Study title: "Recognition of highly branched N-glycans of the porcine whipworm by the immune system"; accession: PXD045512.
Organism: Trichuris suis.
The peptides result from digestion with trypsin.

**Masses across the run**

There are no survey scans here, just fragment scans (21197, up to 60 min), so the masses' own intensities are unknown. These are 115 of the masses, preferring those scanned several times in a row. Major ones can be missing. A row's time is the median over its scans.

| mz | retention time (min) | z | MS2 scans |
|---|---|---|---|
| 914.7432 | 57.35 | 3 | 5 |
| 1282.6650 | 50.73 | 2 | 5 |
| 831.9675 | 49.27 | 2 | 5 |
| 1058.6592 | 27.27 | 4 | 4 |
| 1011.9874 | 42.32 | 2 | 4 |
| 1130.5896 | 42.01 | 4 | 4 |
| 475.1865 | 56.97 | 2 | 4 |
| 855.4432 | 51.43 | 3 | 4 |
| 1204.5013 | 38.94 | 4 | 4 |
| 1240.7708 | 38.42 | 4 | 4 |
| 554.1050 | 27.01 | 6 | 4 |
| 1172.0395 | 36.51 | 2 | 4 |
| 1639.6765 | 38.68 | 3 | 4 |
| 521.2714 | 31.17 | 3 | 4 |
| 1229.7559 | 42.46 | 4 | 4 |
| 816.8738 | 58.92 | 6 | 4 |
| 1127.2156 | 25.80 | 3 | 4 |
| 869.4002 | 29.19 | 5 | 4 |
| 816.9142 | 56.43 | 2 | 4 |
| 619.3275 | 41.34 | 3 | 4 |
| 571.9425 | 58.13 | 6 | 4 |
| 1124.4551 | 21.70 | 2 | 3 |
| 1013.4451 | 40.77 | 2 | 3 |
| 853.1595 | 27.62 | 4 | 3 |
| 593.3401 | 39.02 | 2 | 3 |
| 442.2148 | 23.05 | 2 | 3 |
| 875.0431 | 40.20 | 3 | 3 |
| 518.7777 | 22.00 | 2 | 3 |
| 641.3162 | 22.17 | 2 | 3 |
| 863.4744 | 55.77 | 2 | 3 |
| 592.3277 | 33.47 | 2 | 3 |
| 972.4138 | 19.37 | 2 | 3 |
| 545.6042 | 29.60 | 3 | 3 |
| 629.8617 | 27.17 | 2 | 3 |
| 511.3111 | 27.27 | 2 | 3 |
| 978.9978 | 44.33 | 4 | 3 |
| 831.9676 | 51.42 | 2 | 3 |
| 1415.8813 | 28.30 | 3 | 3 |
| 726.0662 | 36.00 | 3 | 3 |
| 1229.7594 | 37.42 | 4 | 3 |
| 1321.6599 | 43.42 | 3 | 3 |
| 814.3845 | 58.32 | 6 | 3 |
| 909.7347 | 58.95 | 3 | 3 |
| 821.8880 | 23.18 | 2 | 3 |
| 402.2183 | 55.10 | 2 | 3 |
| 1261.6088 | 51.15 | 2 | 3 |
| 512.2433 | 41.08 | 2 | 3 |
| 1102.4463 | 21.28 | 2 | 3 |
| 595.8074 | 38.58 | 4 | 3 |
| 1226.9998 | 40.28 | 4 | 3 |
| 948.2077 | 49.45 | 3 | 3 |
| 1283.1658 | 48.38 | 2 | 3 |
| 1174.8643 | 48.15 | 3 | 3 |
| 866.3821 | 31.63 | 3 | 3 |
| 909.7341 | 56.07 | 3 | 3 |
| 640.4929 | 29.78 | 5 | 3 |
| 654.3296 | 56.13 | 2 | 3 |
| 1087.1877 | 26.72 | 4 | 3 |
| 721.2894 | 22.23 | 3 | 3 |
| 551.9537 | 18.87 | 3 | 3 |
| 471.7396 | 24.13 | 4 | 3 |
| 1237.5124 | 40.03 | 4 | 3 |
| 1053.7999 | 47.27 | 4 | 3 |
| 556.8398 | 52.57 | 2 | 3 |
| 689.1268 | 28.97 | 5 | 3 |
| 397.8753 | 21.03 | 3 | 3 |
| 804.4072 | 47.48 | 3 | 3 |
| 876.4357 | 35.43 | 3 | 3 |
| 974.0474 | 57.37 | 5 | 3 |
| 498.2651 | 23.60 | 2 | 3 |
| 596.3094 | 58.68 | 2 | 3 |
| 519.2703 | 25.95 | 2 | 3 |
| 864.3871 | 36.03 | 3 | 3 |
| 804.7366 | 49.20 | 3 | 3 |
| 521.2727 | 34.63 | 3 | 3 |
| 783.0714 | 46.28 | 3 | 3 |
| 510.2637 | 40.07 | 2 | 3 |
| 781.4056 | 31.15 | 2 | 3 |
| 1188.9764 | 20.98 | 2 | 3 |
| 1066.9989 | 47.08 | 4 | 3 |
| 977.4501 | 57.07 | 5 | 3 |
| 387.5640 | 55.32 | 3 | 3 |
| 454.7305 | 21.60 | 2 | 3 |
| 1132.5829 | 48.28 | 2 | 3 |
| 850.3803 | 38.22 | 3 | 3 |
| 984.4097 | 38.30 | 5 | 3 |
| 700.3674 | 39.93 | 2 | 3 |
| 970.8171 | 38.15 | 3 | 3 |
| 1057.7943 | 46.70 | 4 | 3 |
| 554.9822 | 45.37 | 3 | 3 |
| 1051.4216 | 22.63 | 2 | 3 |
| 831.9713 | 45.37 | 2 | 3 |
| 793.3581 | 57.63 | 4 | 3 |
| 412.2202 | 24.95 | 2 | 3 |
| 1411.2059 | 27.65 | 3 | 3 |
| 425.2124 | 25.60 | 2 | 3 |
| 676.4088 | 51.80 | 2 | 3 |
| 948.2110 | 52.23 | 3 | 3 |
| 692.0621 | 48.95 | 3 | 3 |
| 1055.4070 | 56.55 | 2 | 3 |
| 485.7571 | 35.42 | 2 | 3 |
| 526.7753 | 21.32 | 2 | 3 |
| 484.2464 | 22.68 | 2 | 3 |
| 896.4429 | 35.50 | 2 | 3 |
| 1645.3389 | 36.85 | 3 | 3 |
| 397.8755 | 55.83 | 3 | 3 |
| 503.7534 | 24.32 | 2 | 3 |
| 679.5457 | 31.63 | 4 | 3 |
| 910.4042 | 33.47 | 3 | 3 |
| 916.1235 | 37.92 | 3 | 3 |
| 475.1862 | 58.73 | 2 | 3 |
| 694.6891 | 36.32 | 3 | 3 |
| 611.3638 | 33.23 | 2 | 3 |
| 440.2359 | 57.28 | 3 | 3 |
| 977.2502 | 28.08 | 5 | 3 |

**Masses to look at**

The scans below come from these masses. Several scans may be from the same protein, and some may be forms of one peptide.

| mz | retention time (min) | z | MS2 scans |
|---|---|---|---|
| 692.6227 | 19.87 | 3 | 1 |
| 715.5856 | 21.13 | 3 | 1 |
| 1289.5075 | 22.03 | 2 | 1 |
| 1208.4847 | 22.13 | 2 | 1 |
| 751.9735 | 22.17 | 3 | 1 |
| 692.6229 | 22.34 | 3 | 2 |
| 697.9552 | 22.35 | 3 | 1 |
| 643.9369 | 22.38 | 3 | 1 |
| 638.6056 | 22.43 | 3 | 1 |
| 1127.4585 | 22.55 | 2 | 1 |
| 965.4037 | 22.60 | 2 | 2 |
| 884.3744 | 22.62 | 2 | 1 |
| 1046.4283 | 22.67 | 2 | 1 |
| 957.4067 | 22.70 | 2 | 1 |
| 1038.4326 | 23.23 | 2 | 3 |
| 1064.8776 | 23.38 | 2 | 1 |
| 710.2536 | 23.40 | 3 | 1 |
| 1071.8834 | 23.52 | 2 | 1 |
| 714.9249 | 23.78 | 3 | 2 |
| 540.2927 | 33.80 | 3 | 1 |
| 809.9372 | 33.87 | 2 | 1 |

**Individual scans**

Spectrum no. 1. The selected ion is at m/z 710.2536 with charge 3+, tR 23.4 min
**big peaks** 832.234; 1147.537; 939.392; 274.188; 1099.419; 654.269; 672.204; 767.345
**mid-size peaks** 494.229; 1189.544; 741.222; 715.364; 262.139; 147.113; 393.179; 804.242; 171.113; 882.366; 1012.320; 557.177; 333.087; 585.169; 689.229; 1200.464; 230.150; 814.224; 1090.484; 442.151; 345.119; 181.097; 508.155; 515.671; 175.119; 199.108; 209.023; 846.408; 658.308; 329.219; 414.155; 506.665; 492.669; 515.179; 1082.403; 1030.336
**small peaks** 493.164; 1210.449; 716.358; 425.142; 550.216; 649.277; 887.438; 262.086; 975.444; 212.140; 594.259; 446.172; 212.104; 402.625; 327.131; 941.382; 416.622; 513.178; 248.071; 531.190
Peak identities: 147.113 -> y1; 171.113 -> internal PT-CO; 181.097 -> internal PT-H2O; 199.108 -> internal PT; 248.071 -> b2; 262.086 -> internal TC(+57.02); 262.139 -> y2; 333.087 -> internal C(+57.02)GD; 393.179 -> y3; 414.155 -> a4; 416.622 -> b7(2+); 425.142 -> internal GHDD; 442.151 -> b4; 446.172 -> internal C(+57.02)GDI; 494.229 -> y4; 506.665 -> b9-H2O(2+); 508.155 -> internal C(+57.02)TMD; 515.671 -> b9(2+); 531.190 -> internal PTC(+57.02)GD; 550.216 -> y9(2+); 557.177 -> b5; 672.204 -> b6; 767.345 -> y6; 804.242 -> a7; 814.224 -> b7-H2O; 832.234 -> b7; 882.366 -> y7; 939.392 -> y8; 1012.320 -> b9-H2O; 1030.336 -> b9; 1082.403 -> y9-NH3; 1099.419 -> y9; 1200.464 -> y10
Top candidate: SC(+57.02)GHDDC(+57.02)PTC(+57.02)GDIC(+57.02)TMDK
P(correct): 99%
Protein: Uncharacterized protein (M514_10152, A0A085N0C9)
Probably mixed in: TKVDEMPNDIEK (2+), giving 230.150 -> b2; 329.219 -> b3; 715.364 -> y6; 846.408 -> y7; 975.444 -> y8; 1189.544 -> y10

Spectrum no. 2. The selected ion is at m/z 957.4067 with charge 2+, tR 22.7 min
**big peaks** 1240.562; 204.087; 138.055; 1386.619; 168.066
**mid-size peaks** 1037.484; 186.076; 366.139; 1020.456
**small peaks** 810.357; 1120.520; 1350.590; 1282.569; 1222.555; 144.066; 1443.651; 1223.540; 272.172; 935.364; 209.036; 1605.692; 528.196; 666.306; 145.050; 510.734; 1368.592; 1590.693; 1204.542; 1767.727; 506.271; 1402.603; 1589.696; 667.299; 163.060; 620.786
Peak identities: 138.055 -> HexNAc fragment oxonium; 144.066 -> HexNAc fragment oxonium; 168.066 -> HexNAc-2H2O oxonium; 186.076 -> HexNAc-H2O oxonium; 204.087 -> HexNAc oxonium; 272.172 -> y2; 366.139 -> HexHexNAc oxonium; 506.271 -> y4; 528.196 -> Hex2HexNAc oxonium; 620.786 -> Y1(2+); 666.306 -> y5; 810.357 -> y7; 1037.484 -> Y0; 1240.562 -> Y1; 1386.619 -> Y1+Fuc; 1443.651 -> Y2; 1589.696 -> Y2+Fuc; 1590.693 -> Y2+Fuc M+1; 1605.692 -> Y3; 1767.727 -> Y4
Top candidate: IN(+876.32)GSC(+57.02)SFPR
P(correct): 90%
Protein: Uncharacterized protein (M514_10152, A0A085N0C9)

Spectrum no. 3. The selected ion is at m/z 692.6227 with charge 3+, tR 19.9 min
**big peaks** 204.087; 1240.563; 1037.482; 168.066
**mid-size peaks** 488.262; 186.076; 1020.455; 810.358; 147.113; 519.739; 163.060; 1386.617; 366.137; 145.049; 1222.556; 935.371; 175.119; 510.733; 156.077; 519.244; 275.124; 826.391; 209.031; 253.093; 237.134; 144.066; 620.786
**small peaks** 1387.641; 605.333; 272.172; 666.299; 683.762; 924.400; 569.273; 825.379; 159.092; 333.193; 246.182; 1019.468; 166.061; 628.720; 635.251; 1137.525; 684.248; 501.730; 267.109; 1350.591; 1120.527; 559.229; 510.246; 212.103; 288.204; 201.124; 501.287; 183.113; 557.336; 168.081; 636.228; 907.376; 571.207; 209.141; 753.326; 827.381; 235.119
Peak identities: 144.066 -> HexNAc fragment oxonium; 168.066 -> HexNAc-2H2O oxonium; 175.119 -> y1; 186.076 -> HexNAc-H2O oxonium; 204.087 -> HexNAc oxonium; 272.172 -> y2; 366.137 -> HexHexNAc oxonium; 488.262 -> y4-H2O; 519.244 -> Y0(2+); 620.786 -> Y1(2+); 666.299 -> y5; 810.358 -> y7; 907.376 -> y8-NH3; 924.400 -> y8; 1037.482 -> Y0; 1240.563 -> Y1; 1386.617 -> Y1+Fuc
Top candidate: IN(+1038.38)GSC(+57.02)SFPR
P(correct): 90%
Protein: Uncharacterized protein (M514_10152, A0A085N0C9)

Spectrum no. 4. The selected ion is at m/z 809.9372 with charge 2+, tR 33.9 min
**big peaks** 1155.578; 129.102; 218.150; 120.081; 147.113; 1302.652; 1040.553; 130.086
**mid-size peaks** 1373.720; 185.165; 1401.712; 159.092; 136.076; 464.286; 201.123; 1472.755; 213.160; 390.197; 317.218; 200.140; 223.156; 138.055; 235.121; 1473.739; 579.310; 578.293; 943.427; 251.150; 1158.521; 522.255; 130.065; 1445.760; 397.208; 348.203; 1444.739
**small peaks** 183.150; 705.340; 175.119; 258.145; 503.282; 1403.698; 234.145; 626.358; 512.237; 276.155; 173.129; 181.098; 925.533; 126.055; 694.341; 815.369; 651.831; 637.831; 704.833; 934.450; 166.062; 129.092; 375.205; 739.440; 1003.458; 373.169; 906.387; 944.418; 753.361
Peak identities: 120.081 -> F immonium; 129.102 -> y1-H2O; 130.086 -> y1-NH3; 147.113 -> y1; 159.092 -> W immonium; 185.165 -> a2; 200.140 -> y2-H2O; 201.123 -> y2-NH3; 213.160 -> b2; 218.150 -> y2; 317.218 -> y3; 464.286 -> y4; 578.293 -> b9(2+); 579.310 -> y5; 626.358 -> b5; 651.831 -> b10(2+); 694.341 -> y6; 739.440 -> b6; 925.533 -> b7; 1040.553 -> b8; 1155.578 -> b9; 1302.652 -> b10; 1373.720 -> a11; 1401.712 -> b11; 1472.755 -> b12
Top candidate: VLQERLWDDFVAK
P(correct): 99%
Protein: Uncharacterized protein (M514_10152, A0A085N0C9)
Probably mixed in: LPHLGC(+57.02)GYAFINEK (2+), giving 276.155 -> y2; 348.203 -> b3; 390.197 -> y3; 503.282 -> y4; 1158.521 -> y10

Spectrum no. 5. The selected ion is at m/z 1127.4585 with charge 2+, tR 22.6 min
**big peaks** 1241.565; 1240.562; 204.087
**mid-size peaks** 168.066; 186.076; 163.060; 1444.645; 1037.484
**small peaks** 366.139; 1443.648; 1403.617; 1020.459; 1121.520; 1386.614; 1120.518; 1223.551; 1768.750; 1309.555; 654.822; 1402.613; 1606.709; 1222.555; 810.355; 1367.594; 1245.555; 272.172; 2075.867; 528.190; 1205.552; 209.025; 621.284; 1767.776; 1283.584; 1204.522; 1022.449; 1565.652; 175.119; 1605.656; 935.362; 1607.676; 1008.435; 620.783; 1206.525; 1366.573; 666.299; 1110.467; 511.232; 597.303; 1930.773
Peak identities: 168.066 -> HexNAc-2H2O oxonium; 175.119 -> y1; 186.076 -> HexNAc-H2O oxonium; 204.087 -> HexNAc oxonium; 272.172 -> y2; 366.139 -> HexHexNAc oxonium; 528.190 -> Hex2HexNAc oxonium; 620.783 -> Y1(2+); 666.299 -> y5; 810.355 -> y7; 1037.484 -> Y0; 1240.562 -> Y1; 1241.565 -> Y1 M+1; 1443.648 -> Y2; 1444.645 -> Y2 M+1; 1767.776 -> Y4
Top candidate: INGSC(+57.02)SFPR, glycosylated (about 1216 Da of glycan, composition uncertain)
P(correct): 90%
Protein: Uncharacterized protein (M514_10152, A0A085N0C9)

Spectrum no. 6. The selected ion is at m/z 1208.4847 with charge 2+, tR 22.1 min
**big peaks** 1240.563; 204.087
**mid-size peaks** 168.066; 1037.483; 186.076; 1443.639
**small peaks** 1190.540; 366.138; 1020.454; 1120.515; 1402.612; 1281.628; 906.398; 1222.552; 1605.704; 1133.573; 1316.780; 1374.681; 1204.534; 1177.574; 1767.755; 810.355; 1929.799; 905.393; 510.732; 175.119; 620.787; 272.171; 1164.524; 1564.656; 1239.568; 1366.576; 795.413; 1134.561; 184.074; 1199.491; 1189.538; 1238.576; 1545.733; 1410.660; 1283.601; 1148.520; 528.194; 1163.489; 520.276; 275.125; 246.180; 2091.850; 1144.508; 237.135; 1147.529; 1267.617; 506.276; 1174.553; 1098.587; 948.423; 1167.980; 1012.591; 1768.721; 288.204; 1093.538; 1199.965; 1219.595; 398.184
Peak identities: 168.066 -> HexNAc-2H2O oxonium; 175.119 -> y1; 186.076 -> HexNAc-H2O oxonium; 204.087 -> HexNAc oxonium; 272.171 -> y2; 366.138 -> HexHexNAc oxonium; 506.276 -> y4; 528.194 -> Hex2HexNAc oxonium; 620.787 -> Y1(2+); 810.355 -> y7; 906.398 -> y8-H2O; 1037.483 -> Y0; 1240.563 -> Y1; 1443.639 -> Y2; 1605.704 -> Y3; 1767.755 -> Y4; 1929.799 -> Y5
Top candidate: IN(+1378.48)GSC(+57.02)SFPR
P(correct): 90%
Protein: Uncharacterized protein (M514_10152, A0A085N0C9)

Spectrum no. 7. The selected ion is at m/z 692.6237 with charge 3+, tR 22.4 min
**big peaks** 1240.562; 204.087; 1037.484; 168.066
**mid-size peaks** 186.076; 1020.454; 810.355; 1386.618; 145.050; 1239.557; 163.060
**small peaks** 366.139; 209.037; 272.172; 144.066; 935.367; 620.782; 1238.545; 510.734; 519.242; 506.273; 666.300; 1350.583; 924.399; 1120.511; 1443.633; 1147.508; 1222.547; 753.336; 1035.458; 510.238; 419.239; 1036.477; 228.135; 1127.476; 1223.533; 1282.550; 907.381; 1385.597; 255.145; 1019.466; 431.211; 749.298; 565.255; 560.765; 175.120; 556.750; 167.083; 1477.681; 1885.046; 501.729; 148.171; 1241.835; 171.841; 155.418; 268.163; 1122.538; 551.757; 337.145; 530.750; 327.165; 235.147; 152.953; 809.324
Peak identities: 144.066 -> HexNAc fragment oxonium; 168.066 -> HexNAc-2H2O oxonium; 175.120 -> y1; 186.076 -> HexNAc-H2O oxonium; 204.087 -> HexNAc oxonium; 228.135 -> b2; 255.145 -> y2-NH3; 272.172 -> y2; 366.139 -> HexHexNAc oxonium; 419.239 -> y3; 506.273 -> y4; 519.242 -> Y0(2+); 620.782 -> Y1(2+); 666.300 -> y5; 749.298 -> b7-NH3; 753.336 -> y6; 810.355 -> y7; 907.381 -> y8-NH3; 924.399 -> y8; 1037.484 -> Y0; 1240.562 -> Y1; 1386.618 -> Y1+Fuc; 1443.633 -> Y2
Top candidate: IN(+1038.38)GSC(+57.02)SFPR
P(correct): 90%
Protein: Uncharacterized protein (M514_10152, A0A085N0C9)

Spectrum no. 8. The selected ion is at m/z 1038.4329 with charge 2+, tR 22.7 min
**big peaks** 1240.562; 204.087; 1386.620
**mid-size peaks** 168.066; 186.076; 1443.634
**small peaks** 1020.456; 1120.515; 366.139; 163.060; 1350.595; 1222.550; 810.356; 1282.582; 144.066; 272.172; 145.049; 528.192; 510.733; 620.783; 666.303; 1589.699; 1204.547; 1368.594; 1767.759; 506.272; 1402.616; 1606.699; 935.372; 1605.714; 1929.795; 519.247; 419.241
Peak identities: 144.066 -> HexNAc fragment oxonium; 168.066 -> HexNAc-2H2O oxonium; 186.076 -> HexNAc-H2O oxonium; 204.087 -> HexNAc oxonium; 272.172 -> y2; 366.139 -> HexHexNAc oxonium; 419.241 -> y3; 506.272 -> y4; 519.247 -> Y0(2+); 528.192 -> Hex2HexNAc oxonium; 620.783 -> Y1(2+); 666.303 -> y5; 810.356 -> y7; 1240.562 -> Y1; 1386.620 -> Y1+Fuc; 1443.634 -> Y2; 1589.699 -> Y2+Fuc; 1767.759 -> Y4; 1929.795 -> Y5
Top candidate: IN(+1038.38)GSC(+57.02)SFPR
P(correct): 90%
Protein: Uncharacterized protein (M514_10152, A0A085N0C9)

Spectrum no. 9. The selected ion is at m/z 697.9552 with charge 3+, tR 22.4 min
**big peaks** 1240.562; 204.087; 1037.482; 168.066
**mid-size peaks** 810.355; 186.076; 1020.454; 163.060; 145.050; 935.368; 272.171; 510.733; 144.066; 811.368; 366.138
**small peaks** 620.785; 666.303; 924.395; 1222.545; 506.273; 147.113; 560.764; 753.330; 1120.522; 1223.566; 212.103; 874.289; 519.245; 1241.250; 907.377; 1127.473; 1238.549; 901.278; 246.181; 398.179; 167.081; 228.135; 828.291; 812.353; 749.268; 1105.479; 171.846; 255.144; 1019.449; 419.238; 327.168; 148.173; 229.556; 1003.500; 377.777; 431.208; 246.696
Peak identities: 144.066 -> HexNAc fragment oxonium; 168.066 -> HexNAc-2H2O oxonium; 186.076 -> HexNAc-H2O oxonium; 204.087 -> HexNAc oxonium; 228.135 -> b2; 255.144 -> y2-NH3; 272.171 -> y2; 366.138 -> HexHexNAc oxonium; 419.238 -> y3; 506.273 -> y4; 519.245 -> Y0(2+); 620.785 -> Y1(2+); 666.303 -> y5; 753.330 -> y6; 810.355 -> y7; 907.377 -> y8-NH3; 924.395 -> y8; 1037.482 -> Y0; 1240.562 -> Y1
Top candidate: IN(+1054.37)GSC(+57.02)SFPR
P(correct): 90%
Protein: Uncharacterized protein (M514_10152, A0A085N0C9)

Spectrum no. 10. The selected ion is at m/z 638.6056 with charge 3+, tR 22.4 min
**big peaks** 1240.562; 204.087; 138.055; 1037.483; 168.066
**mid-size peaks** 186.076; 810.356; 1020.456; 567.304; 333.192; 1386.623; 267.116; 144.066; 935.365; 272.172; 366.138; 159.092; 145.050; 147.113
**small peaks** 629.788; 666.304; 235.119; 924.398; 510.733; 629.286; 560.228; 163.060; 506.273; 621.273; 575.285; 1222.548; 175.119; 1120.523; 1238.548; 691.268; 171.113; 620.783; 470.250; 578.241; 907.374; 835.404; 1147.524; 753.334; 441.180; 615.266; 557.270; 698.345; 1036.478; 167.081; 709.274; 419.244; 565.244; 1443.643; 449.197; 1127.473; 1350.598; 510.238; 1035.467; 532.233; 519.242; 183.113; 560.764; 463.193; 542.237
Peak identities: 138.055 -> HexNAc fragment oxonium; 144.066 -> HexNAc fragment oxonium; 168.066 -> HexNAc-2H2O oxonium; 175.119 -> y1; 186.076 -> HexNAc-H2O oxonium; 204.087 -> HexNAc oxonium; 272.172 -> y2; 366.138 -> HexHexNAc oxonium; 419.244 -> y3; 506.273 -> y4; 519.242 -> Y0(2+); 620.783 -> Y1(2+); 666.304 -> y5; 753.334 -> y6; 810.356 -> y7; 907.374 -> y8-NH3; 924.398 -> y8; 1037.483 -> Y0; 1240.562 -> Y1; 1386.623 -> Y1+Fuc; 1443.643 -> Y2
Top candidate: IN(+876.32)GSC(+57.02)SFPR
P(correct): 90%
Protein: Uncharacterized protein (M514_10152, A0A085N0C9)

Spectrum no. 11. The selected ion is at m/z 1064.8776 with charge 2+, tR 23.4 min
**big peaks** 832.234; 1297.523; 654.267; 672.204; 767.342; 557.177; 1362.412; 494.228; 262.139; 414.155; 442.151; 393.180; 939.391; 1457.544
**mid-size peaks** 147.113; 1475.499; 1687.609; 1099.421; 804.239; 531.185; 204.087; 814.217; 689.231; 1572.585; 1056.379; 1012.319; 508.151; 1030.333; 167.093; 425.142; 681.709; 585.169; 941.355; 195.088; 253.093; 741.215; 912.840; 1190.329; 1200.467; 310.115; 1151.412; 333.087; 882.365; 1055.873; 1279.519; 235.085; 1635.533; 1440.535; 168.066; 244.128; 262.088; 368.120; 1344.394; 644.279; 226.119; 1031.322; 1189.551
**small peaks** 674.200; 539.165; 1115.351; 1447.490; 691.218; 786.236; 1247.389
The same neutral mass as scan 1, in a different charge state and at about the same time. Shared peaks include that scan's y2, y3, y4, y6, y7, y8, y9 and y10.
Peak identities: 147.113 -> y1; 167.093 -> internal GH-CO; 195.088 -> internal GH; 244.128 -> y2-H2O; 253.093 -> internal HD; 262.088 -> internal TC(+57.02); 262.139 -> y2; 310.115 -> internal GHD; 333.087 -> internal C(+57.02)GD; 368.120 -> internal HDD; 393.180 -> y3; 414.155 -> a4; 425.142 -> internal GHDD; 442.151 -> b4; 494.228 -> y4; 508.151 -> internal C(+57.02)TMD; 531.185 -> internal PTC(+57.02)GD; 539.165 -> b5-H2O; 557.177 -> b5; 672.204 -> b6; 681.709 -> b12(2+); 767.342 -> y6; 804.239 -> a7; 814.217 -> b7-H2O; 832.234 -> b7; 882.365 -> y7; 912.840 -> y15(2+); 939.391 -> y8; 941.355 -> y16(2+); 1012.319 -> b9-H2O; 1030.333 -> b9; 1055.873 -> prec-H2O(2+); 1056.379 -> prec-H2O(2+) M+1; 1099.421 -> y9; 1200.467 -> y10; 1247.389 -> b11; 1279.519 -> y11-H2O; 1297.523 -> y11; 1344.394 -> b12-H2O; 1362.412 -> b12; 1440.535 -> y12-NH3; 1457.544 -> y12; 1475.499 -> b13; 1572.585 -> y13; 1635.533 -> b14; 1687.609 -> y14
Top candidate: SC(+57.02)GHDDC(+57.02)PTC(+57.02)GDIC(+57.02)TMDK
P(correct): 99%
Protein: Uncharacterized protein (M514_10152, A0A085N0C9)

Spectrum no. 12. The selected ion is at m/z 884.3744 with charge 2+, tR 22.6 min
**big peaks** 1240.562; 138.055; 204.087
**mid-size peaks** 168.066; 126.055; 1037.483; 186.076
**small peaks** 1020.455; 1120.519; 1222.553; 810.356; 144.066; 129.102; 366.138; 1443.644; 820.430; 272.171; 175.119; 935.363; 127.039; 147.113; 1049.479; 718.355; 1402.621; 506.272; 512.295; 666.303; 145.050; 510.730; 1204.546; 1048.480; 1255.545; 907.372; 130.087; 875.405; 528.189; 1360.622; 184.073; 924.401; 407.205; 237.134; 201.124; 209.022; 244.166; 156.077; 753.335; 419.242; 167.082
Peak identities: 138.055 -> HexNAc fragment oxonium; 144.066 -> HexNAc fragment oxonium; 168.066 -> HexNAc-2H2O oxonium; 175.119 -> y1; 186.076 -> HexNAc-H2O oxonium; 204.087 -> HexNAc oxonium; 272.171 -> y2; 366.138 -> HexHexNAc oxonium; 419.242 -> y3; 506.272 -> y4; 528.189 -> Hex2HexNAc oxonium; 666.303 -> y5; 753.335 -> y6; 810.356 -> y7; 907.372 -> y8-NH3; 924.401 -> y8; 1037.483 -> Y0; 1240.562 -> Y1; 1443.644 -> Y2
Top candidate: IN(+730.26)GSC(+57.02)SFPR
P(correct): 90%
Protein: Uncharacterized protein (M514_10152, A0A085N0C9)

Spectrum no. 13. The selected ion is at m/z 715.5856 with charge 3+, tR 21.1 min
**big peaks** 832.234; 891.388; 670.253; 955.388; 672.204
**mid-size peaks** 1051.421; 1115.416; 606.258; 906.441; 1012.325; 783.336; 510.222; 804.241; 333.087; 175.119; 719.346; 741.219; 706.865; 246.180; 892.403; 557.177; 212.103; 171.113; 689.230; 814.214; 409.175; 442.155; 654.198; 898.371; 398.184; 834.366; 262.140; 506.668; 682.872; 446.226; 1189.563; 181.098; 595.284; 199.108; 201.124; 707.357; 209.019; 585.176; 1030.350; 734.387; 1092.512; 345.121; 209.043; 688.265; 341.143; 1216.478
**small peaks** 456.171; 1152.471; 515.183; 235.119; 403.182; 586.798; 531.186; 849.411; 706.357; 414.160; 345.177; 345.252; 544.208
Relative to scan 11, the neutral mass is about 15.99 Da heavier. The peaks in common include that scan's b4, b5, b6, b7 and y2. Shifted by that mass: scan 11's y3 to 409.175, y4 to 510.222, y6 to 783.336, y7 to 898.371, y8 to 955.388.
Peak identities: 171.113 -> internal PT-CO; 181.098 -> internal PT-H2O; 199.108 -> internal PT; 262.140 -> y2; 333.087 -> internal C(+57.02)GD; 345.177 -> y3-CH4SO; 409.175 -> y3; 442.155 -> b4; 446.226 -> y4-CH4SO; 506.668 -> b9-H2O(2+); 510.222 -> y4; 531.186 -> internal PTC(+57.02)GD; 557.177 -> b5; 606.258 -> y5-CH4SO; 654.198 -> b6-H2O; 670.253 -> y5; 672.204 -> b6; 783.336 -> y6; 804.241 -> a7; 832.234 -> b7; 834.366 -> y7-CH4SO; 891.388 -> y8-CH4SO; 898.371 -> y7; 955.388 -> y8; 1012.325 -> b9-H2O; 1051.421 -> y9-CH4SO; 1115.416 -> y9; 1152.471 -> y10-CH4SO
Top candidate: SC(+57.02)GHDDC(+57.02)PTC(+57.02)GDIC(+57.02)TM(+15.99)DK
P(correct): 99%
Protein: Uncharacterized protein (M514_10152, A0A085N0C9)

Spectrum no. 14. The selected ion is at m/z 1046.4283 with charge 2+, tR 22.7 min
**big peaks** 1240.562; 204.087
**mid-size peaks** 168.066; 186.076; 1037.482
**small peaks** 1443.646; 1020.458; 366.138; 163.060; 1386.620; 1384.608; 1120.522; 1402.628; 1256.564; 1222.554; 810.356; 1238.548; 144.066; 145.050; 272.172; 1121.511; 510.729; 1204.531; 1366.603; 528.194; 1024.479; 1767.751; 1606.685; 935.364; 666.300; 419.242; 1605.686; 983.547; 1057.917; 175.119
Peak identities: 144.066 -> HexNAc fragment oxonium; 168.066 -> HexNAc-2H2O oxonium; 175.119 -> y1; 186.076 -> HexNAc-H2O oxonium; 204.087 -> HexNAc oxonium; 272.172 -> y2; 366.138 -> HexHexNAc oxonium; 419.242 -> y3; 528.194 -> Hex2HexNAc oxonium; 666.300 -> y5; 810.356 -> y7; 1037.482 -> Y0; 1240.562 -> Y1; 1443.646 -> Y2; 1605.686 -> Y3; 1606.685 -> Y3 M+1; 1767.751 -> Y4
Top candidate: INGSC(+57.02)SFPR plus an N-glycan near 1054 Da; its composition is open
P(correct): 90%
Protein: Uncharacterized protein (M514_10152, A0A085N0C9)

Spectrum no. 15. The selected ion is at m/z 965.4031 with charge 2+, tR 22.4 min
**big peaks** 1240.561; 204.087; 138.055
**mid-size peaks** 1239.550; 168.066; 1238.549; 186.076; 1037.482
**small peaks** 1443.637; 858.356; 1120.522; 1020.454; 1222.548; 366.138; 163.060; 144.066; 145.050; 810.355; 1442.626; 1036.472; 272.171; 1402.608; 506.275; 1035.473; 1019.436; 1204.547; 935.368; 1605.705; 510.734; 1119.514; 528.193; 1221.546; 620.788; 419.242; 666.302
Peak identities: 138.055 -> HexNAc fragment oxonium; 144.066 -> HexNAc fragment oxonium; 168.066 -> HexNAc-2H2O oxonium; 186.076 -> HexNAc-H2O oxonium; 204.087 -> HexNAc oxonium; 272.171 -> y2; 366.138 -> HexHexNAc oxonium; 419.242 -> y3; 506.275 -> y4; 528.193 -> Hex2HexNAc oxonium; 620.788 -> Y1(2+); 666.302 -> y5; 810.355 -> y7; 1037.482 -> Y0; 1240.561 -> Y1; 1443.637 -> Y2; 1605.705 -> Y3
Top candidate: IN(+892.32)GSC(+57.02)SFPR
P(correct): 90%
Protein: Uncharacterized protein (M514_10152, A0A085N0C9)

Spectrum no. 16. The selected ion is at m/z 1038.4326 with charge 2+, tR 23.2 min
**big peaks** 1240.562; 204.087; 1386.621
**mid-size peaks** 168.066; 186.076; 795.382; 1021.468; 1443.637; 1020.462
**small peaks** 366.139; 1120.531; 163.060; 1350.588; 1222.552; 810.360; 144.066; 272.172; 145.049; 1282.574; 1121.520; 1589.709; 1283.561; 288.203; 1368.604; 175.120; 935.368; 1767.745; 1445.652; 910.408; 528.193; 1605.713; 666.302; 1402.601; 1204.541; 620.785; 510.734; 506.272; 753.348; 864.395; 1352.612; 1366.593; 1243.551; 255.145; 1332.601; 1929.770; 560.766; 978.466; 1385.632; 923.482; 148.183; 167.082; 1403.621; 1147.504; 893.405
Peak identities: 144.066 -> HexNAc fragment oxonium; 168.066 -> HexNAc-2H2O oxonium; 175.120 -> y1; 186.076 -> HexNAc-H2O oxonium; 204.087 -> HexNAc oxonium; 255.145 -> y2-NH3; 272.172 -> y2; 366.139 -> HexHexNAc oxonium; 506.272 -> y4; 528.193 -> Hex2HexNAc oxonium; 620.785 -> Y1(2+); 666.302 -> y5; 753.348 -> y6; 810.360 -> y7; 1240.562 -> Y1; 1386.621 -> Y1+Fuc; 1443.637 -> Y2; 1589.709 -> Y2+Fuc; 1605.713 -> Y3; 1767.745 -> Y4; 1929.770 -> Y5
Top candidate: IN(+1038.38)GSC(+57.02)SFPR
P(correct): 90%
Protein: Uncharacterized protein (M514_10152, A0A085N0C9)

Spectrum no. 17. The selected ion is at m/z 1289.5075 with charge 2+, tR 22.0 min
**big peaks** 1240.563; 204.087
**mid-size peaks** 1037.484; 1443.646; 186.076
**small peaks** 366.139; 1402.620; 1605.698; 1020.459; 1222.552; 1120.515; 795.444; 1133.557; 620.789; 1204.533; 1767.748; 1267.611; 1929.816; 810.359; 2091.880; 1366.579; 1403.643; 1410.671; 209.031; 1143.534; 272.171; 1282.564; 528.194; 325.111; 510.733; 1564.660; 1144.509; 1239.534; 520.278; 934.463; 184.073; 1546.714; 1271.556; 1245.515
Peak identities: 186.076 -> HexNAc-H2O oxonium; 204.087 -> HexNAc oxonium; 272.171 -> y2; 366.139 -> HexHexNAc oxonium; 528.194 -> Hex2HexNAc oxonium; 620.789 -> Y1(2+); 810.359 -> y7; 1037.484 -> Y0; 1240.563 -> Y1; 1443.646 -> Y2; 1605.698 -> Y3; 1767.748 -> Y4; 1929.816 -> Y5
Top candidate: IN(+1540.53)GSC(+57.02)SFPR
P(correct): 90%
Protein: Uncharacterized protein (M514_10152, A0A085N0C9)

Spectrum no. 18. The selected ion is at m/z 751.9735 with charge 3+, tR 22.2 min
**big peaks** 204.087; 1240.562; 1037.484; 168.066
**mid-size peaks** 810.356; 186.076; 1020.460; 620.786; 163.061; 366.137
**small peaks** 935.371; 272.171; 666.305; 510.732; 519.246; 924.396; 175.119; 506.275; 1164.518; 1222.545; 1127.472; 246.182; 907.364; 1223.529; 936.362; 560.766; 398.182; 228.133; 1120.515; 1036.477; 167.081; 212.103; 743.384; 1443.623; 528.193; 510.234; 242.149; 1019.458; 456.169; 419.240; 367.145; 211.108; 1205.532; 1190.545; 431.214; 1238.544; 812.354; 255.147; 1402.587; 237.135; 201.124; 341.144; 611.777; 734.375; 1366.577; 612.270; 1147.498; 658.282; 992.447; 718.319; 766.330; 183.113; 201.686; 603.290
Peak identities: 168.066 -> HexNAc-2H2O oxonium; 175.119 -> y1; 186.076 -> HexNAc-H2O oxonium; 204.087 -> HexNAc oxonium; 211.108 -> b2-NH3; 228.133 -> b2; 255.147 -> y2-NH3; 272.171 -> y2; 366.137 -> HexHexNAc oxonium; 419.240 -> y3; 506.275 -> y4; 519.246 -> Y0(2+); 528.193 -> Hex2HexNAc oxonium; 620.786 -> Y1(2+); 666.305 -> y5; 766.330 -> b7; 810.356 -> y7; 907.364 -> y8-NH3; 924.396 -> y8; 1037.484 -> Y0; 1240.562 -> Y1; 1443.623 -> Y2
Top candidate: IN(+1216.42)GSC(+57.02)SFPR
P(correct): 90%
Protein: Uncharacterized protein (M514_10152, A0A085N0C9)

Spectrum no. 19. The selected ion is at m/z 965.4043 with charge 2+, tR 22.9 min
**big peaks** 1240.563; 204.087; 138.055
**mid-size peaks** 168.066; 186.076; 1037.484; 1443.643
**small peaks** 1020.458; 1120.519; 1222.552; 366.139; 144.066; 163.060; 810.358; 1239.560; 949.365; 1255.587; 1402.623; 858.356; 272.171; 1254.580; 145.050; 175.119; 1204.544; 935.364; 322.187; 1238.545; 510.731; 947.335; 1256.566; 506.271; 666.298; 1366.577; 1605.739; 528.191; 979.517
Peak identities: 138.055 -> HexNAc fragment oxonium; 144.066 -> HexNAc fragment oxonium; 168.066 -> HexNAc-2H2O oxonium; 175.119 -> y1; 186.076 -> HexNAc-H2O oxonium; 204.087 -> HexNAc oxonium; 272.171 -> y2; 366.139 -> HexHexNAc oxonium; 506.271 -> y4; 528.191 -> Hex2HexNAc oxonium; 666.298 -> y5; 810.358 -> y7; 1037.484 -> Y0; 1240.563 -> Y1; 1443.643 -> Y2
Top candidate: IN(+892.32)GSC(+57.02)SFPR
P(correct): 90%
Protein: Uncharacterized protein (M514_10152, A0A085N0C9)

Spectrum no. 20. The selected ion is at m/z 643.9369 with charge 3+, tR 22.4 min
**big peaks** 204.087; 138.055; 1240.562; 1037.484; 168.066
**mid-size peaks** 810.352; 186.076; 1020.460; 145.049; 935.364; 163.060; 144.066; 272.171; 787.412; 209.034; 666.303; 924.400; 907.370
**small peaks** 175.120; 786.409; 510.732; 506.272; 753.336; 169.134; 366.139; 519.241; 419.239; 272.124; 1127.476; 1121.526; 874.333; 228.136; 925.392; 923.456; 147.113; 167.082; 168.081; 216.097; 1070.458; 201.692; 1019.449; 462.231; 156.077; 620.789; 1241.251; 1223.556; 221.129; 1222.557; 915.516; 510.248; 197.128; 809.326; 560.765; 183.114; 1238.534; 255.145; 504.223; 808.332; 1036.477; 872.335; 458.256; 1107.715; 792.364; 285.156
Peak identities: 138.055 -> HexNAc fragment oxonium; 144.066 -> HexNAc fragment oxonium; 168.066 -> HexNAc-2H2O oxonium; 175.120 -> y1; 186.076 -> HexNAc-H2O oxonium; 204.087 -> HexNAc oxonium; 228.136 -> b2; 255.145 -> y2-NH3; 272.171 -> y2; 285.156 -> b3; 366.139 -> HexHexNAc oxonium; 419.239 -> y3; 506.272 -> y4; 519.241 -> Y0(2+); 620.789 -> Y1(2+); 666.303 -> y5; 753.336 -> y6; 810.352 -> y7; 907.370 -> y8-NH3; 924.400 -> y8; 1037.484 -> Y0; 1240.562 -> Y1
Top candidate: IN(+892.32)GSC(+57.02)SFPR
P(correct): 90%
Protein: Uncharacterized protein (M514_10152, A0A085N0C9)

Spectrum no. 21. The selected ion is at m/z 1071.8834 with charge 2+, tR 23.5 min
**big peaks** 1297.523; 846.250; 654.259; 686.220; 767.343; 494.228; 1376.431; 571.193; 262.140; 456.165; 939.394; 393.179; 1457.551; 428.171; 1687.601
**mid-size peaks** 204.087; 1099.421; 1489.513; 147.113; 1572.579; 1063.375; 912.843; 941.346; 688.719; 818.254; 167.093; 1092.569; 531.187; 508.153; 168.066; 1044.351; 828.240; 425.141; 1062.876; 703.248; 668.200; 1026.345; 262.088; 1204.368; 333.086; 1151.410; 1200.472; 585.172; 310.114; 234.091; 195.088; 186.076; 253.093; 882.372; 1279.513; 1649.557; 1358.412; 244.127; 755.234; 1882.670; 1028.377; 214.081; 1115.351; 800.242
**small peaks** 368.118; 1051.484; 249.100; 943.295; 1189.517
Compared with scan 11, the neutral mass is about 14.01 Da heavier. Shared peaks include scan 11's y9, y10, y11, y12, y13, y14, y15(2+) and y16(2+). Moved by the same mass: that scan's b4 to 456.165, b5 to 571.193, b6 to 686.220, b7 to 846.250, b9 to 1044.351.
Peak identities: 147.113 -> y1; 167.093 -> internal GH-CO; 195.088 -> internal GH; 234.091 -> a2; 244.127 -> y2-H2O; 253.093 -> internal HD; 262.088 -> b2; 262.140 -> y2; 310.114 -> internal GHD; 333.086 -> internal C(+57.02)GD; 368.118 -> internal HDD; 393.179 -> y3; 425.141 -> internal GHDD; 428.171 -> a4; 456.165 -> b4; 494.228 -> y4; 508.153 -> internal C(+57.02)TMD; 531.187 -> internal PTC(+57.02)GD; 571.193 -> b5; 654.259 -> y5; 686.220 -> b6; 688.719 -> b12(2+); 767.343 -> y6; 818.254 -> a7; 828.240 -> b7-H2O; 846.250 -> b7; 882.372 -> y7; 912.843 -> y15(2+); 939.394 -> y8; 941.346 -> y16(2+); 943.295 -> b8; 1026.345 -> b9-H2O; 1028.377 -> y17(2+); 1044.351 -> b9; 1062.876 -> prec-H2O(2+); 1063.375 -> prec-NH3(2+); 1099.421 -> y9; 1200.472 -> y10; 1279.513 -> y11-H2O; 1297.523 -> y11; 1358.412 -> b12-H2O; 1376.431 -> b12; 1457.551 -> y12; 1489.513 -> b13; 1572.579 -> y13; 1649.557 -> b14; 1687.601 -> y14
Top candidate: SC(+71.04)GHDDC(+57.02)PTC(+57.02)GDIC(+57.02)TMDK
P(correct): 90%
Protein: Uncharacterized protein (M514_10152, A0A085N0C9)

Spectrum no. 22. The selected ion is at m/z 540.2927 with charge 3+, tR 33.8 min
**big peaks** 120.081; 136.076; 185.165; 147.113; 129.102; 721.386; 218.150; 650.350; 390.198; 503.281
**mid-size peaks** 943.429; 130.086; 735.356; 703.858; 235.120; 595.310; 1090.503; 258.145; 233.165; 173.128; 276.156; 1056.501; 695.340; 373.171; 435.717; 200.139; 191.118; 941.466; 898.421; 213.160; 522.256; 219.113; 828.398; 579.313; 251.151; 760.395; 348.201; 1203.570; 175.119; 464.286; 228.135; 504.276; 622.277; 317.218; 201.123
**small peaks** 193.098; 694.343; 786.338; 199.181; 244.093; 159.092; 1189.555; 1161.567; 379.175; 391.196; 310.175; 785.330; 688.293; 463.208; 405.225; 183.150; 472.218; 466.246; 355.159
The same neutral mass as scan 4, at another charge and at about the same time. The peaks in common include that scan's b2, y1, y2, y3, y4, y5 and y6.
Peak identities: 120.081 -> F immonium; 129.102 -> y1-H2O; 130.086 -> y1-NH3; 147.113 -> y1; 159.092 -> W immonium; 185.165 -> a2; 200.139 -> y2-H2O; 201.123 -> y2-NH3; 213.160 -> b2; 218.150 -> y2; 317.218 -> y3; 464.286 -> y4; 579.313 -> y5; 694.343 -> y6; 695.340 -> y11-NH3(2+); 703.858 -> y11(2+); 760.395 -> y12(2+)
Top candidate: VLQERLWDDFVAK
P(correct): 99%
Protein: Uncharacterized protein (M514_10152, A0A085N0C9)
Probably mixed in: LPHLGC(+57.02)GYAFINEK (3+), giving 276.156 -> y2; 348.201 -> b3; 390.198 -> y3; 503.281 -> y4; 650.350 -> y5; 721.386 -> y6; 735.356 -> b7; 898.421 -> b8

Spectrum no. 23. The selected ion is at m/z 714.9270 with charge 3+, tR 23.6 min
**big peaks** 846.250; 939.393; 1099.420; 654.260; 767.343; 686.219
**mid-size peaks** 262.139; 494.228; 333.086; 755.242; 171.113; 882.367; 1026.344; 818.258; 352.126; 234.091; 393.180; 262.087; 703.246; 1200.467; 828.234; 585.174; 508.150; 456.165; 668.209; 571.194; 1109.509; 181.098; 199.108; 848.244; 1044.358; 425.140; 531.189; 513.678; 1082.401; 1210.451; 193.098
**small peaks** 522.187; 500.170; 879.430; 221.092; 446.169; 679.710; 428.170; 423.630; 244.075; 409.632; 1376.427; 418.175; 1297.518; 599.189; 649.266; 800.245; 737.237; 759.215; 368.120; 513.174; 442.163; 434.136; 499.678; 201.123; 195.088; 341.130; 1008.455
Same neutral mass as scan 21, at another charge and at about the same time. Shared peaks include that scan's y4, y5, y6, y7, y8, y9, y10 and y11.
Peak identities: 171.113 -> internal PT-CO; 181.098 -> internal PT-H2O; 195.088 -> internal GH; 199.108 -> internal PT; 234.091 -> a2; 244.075 -> b2-H2O; 262.087 -> b2; 262.139 -> y2; 333.086 -> internal C(+57.02)GD; 368.120 -> internal HDD; 393.180 -> y3; 423.630 -> b7(2+); 425.140 -> internal GHDD; 428.170 -> a4; 434.136 -> internal TC(+57.02)GD; 446.169 -> internal C(+57.02)GDI; 456.165 -> b4; 494.228 -> y4; 508.150 -> internal C(+57.02)TMD; 513.678 -> b9-H2O(2+); 531.189 -> internal PTC(+57.02)GD; 571.194 -> b5; 649.266 -> y11(2+); 654.260 -> y5; 668.209 -> b6-H2O; 679.710 -> b12-H2O(2+); 686.219 -> b6; 767.343 -> y6; 818.258 -> a7; 828.234 -> b7-H2O; 846.250 -> b7; 882.367 -> y7; 939.393 -> y8; 1026.344 -> b9-H2O; 1044.358 -> b9; 1082.401 -> y9-NH3; 1099.420 -> y9; 1200.467 -> y10; 1297.518 -> y11; 1376.427 -> b12
Top candidate: SC(+71.04)GHDDC(+57.02)PTC(+57.02)GDIC(+57.02)TMDK
P(correct): 75%
Other possibilities: none of these [25%]
Protein: Uncharacterized protein (M514_10152, A0A085N0C9), if the peptide is right

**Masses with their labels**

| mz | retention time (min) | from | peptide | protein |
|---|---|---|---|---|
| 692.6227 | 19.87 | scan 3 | IN(+1038.38)GSC(+57.02)SFPR | Uncharacterized protein (A0A085N0C9) |
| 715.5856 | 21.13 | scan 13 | SC(+57.02)GHDDC(+57.02)PTC(+57.02)GDIC(+57.02)TM(+15.99)DK | Uncharacterized protein (A0A085N0C9) |
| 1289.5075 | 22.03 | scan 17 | IN(+1540.53)GSC(+57.02)SFPR | Uncharacterized protein (A0A085N0C9) |
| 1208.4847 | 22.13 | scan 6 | IN(+1378.48)GSC(+57.02)SFPR | Uncharacterized protein (A0A085N0C9) |
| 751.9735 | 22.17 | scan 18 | IN(+1216.42)GSC(+57.02)SFPR | Uncharacterized protein (A0A085N0C9) |
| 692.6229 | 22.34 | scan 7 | IN(+1038.38)GSC(+57.02)SFPR | Uncharacterized protein (A0A085N0C9) |
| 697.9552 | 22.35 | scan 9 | IN(+1054.37)GSC(+57.02)SFPR | Uncharacterized protein (A0A085N0C9) |
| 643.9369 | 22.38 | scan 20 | IN(+892.32)GSC(+57.02)SFPR | Uncharacterized protein (A0A085N0C9) |
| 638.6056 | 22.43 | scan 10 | IN(+876.32)GSC(+57.02)SFPR | Uncharacterized protein (A0A085N0C9) |
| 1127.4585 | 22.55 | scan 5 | INGSC(+57.02)SFPR carrying about 1216 Da of N-glycan of unsettled composition | Uncharacterized protein (A0A085N0C9) |
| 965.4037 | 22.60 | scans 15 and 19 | IN(+892.32)GSC(+57.02)SFPR | Uncharacterized protein (A0A085N0C9) |
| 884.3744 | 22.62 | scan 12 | IN(+730.26)GSC(+57.02)SFPR | Uncharacterized protein (A0A085N0C9) |
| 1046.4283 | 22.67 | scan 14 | INGSC(+57.02)SFPR carrying about 1054 Da of N-glycan of unsettled composition | Uncharacterized protein (A0A085N0C9) |
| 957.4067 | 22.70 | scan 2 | IN(+876.32)GSC(+57.02)SFPR | Uncharacterized protein (A0A085N0C9) |
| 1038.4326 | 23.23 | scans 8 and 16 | IN(+1038.38)GSC(+57.02)SFPR | Uncharacterized protein (A0A085N0C9) |
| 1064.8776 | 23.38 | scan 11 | SC(+57.02)GHDDC(+57.02)PTC(+57.02)GDIC(+57.02)TMDK | Uncharacterized protein (A0A085N0C9) |
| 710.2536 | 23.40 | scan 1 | SC(+57.02)GHDDC(+57.02)PTC(+57.02)GDIC(+57.02)TMDK | Uncharacterized protein (A0A085N0C9) |
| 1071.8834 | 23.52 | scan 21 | SC(+71.04)GHDDC(+57.02)PTC(+57.02)GDIC(+57.02)TMDK | Uncharacterized protein (A0A085N0C9) |
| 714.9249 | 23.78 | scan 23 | SC(+71.04)GHDDC(+57.02)PTC(+57.02)GDIC(+57.02)TMDK (uncertain) | Uncharacterized protein (A0A085N0C9), if the peptide is right |
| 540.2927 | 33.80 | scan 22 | VLQERLWDDFVAK | Uncharacterized protein (A0A085N0C9) |
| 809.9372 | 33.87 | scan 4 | VLQERLWDDFVAK | Uncharacterized protein (A0A085N0C9) |

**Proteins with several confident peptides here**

- Scans 1, 2, 3, 4, 5, 6, 7, 8, 9, 10, 11, 12, 13, 14, 15, 16, 17, 18, 19, 20, 21 and 22: 3 peptides of Uncharacterized protein (M514_10152, A0A085N0C9). These scans cover residues 273-312 of its 408 residues. Scan 23 may belong here too.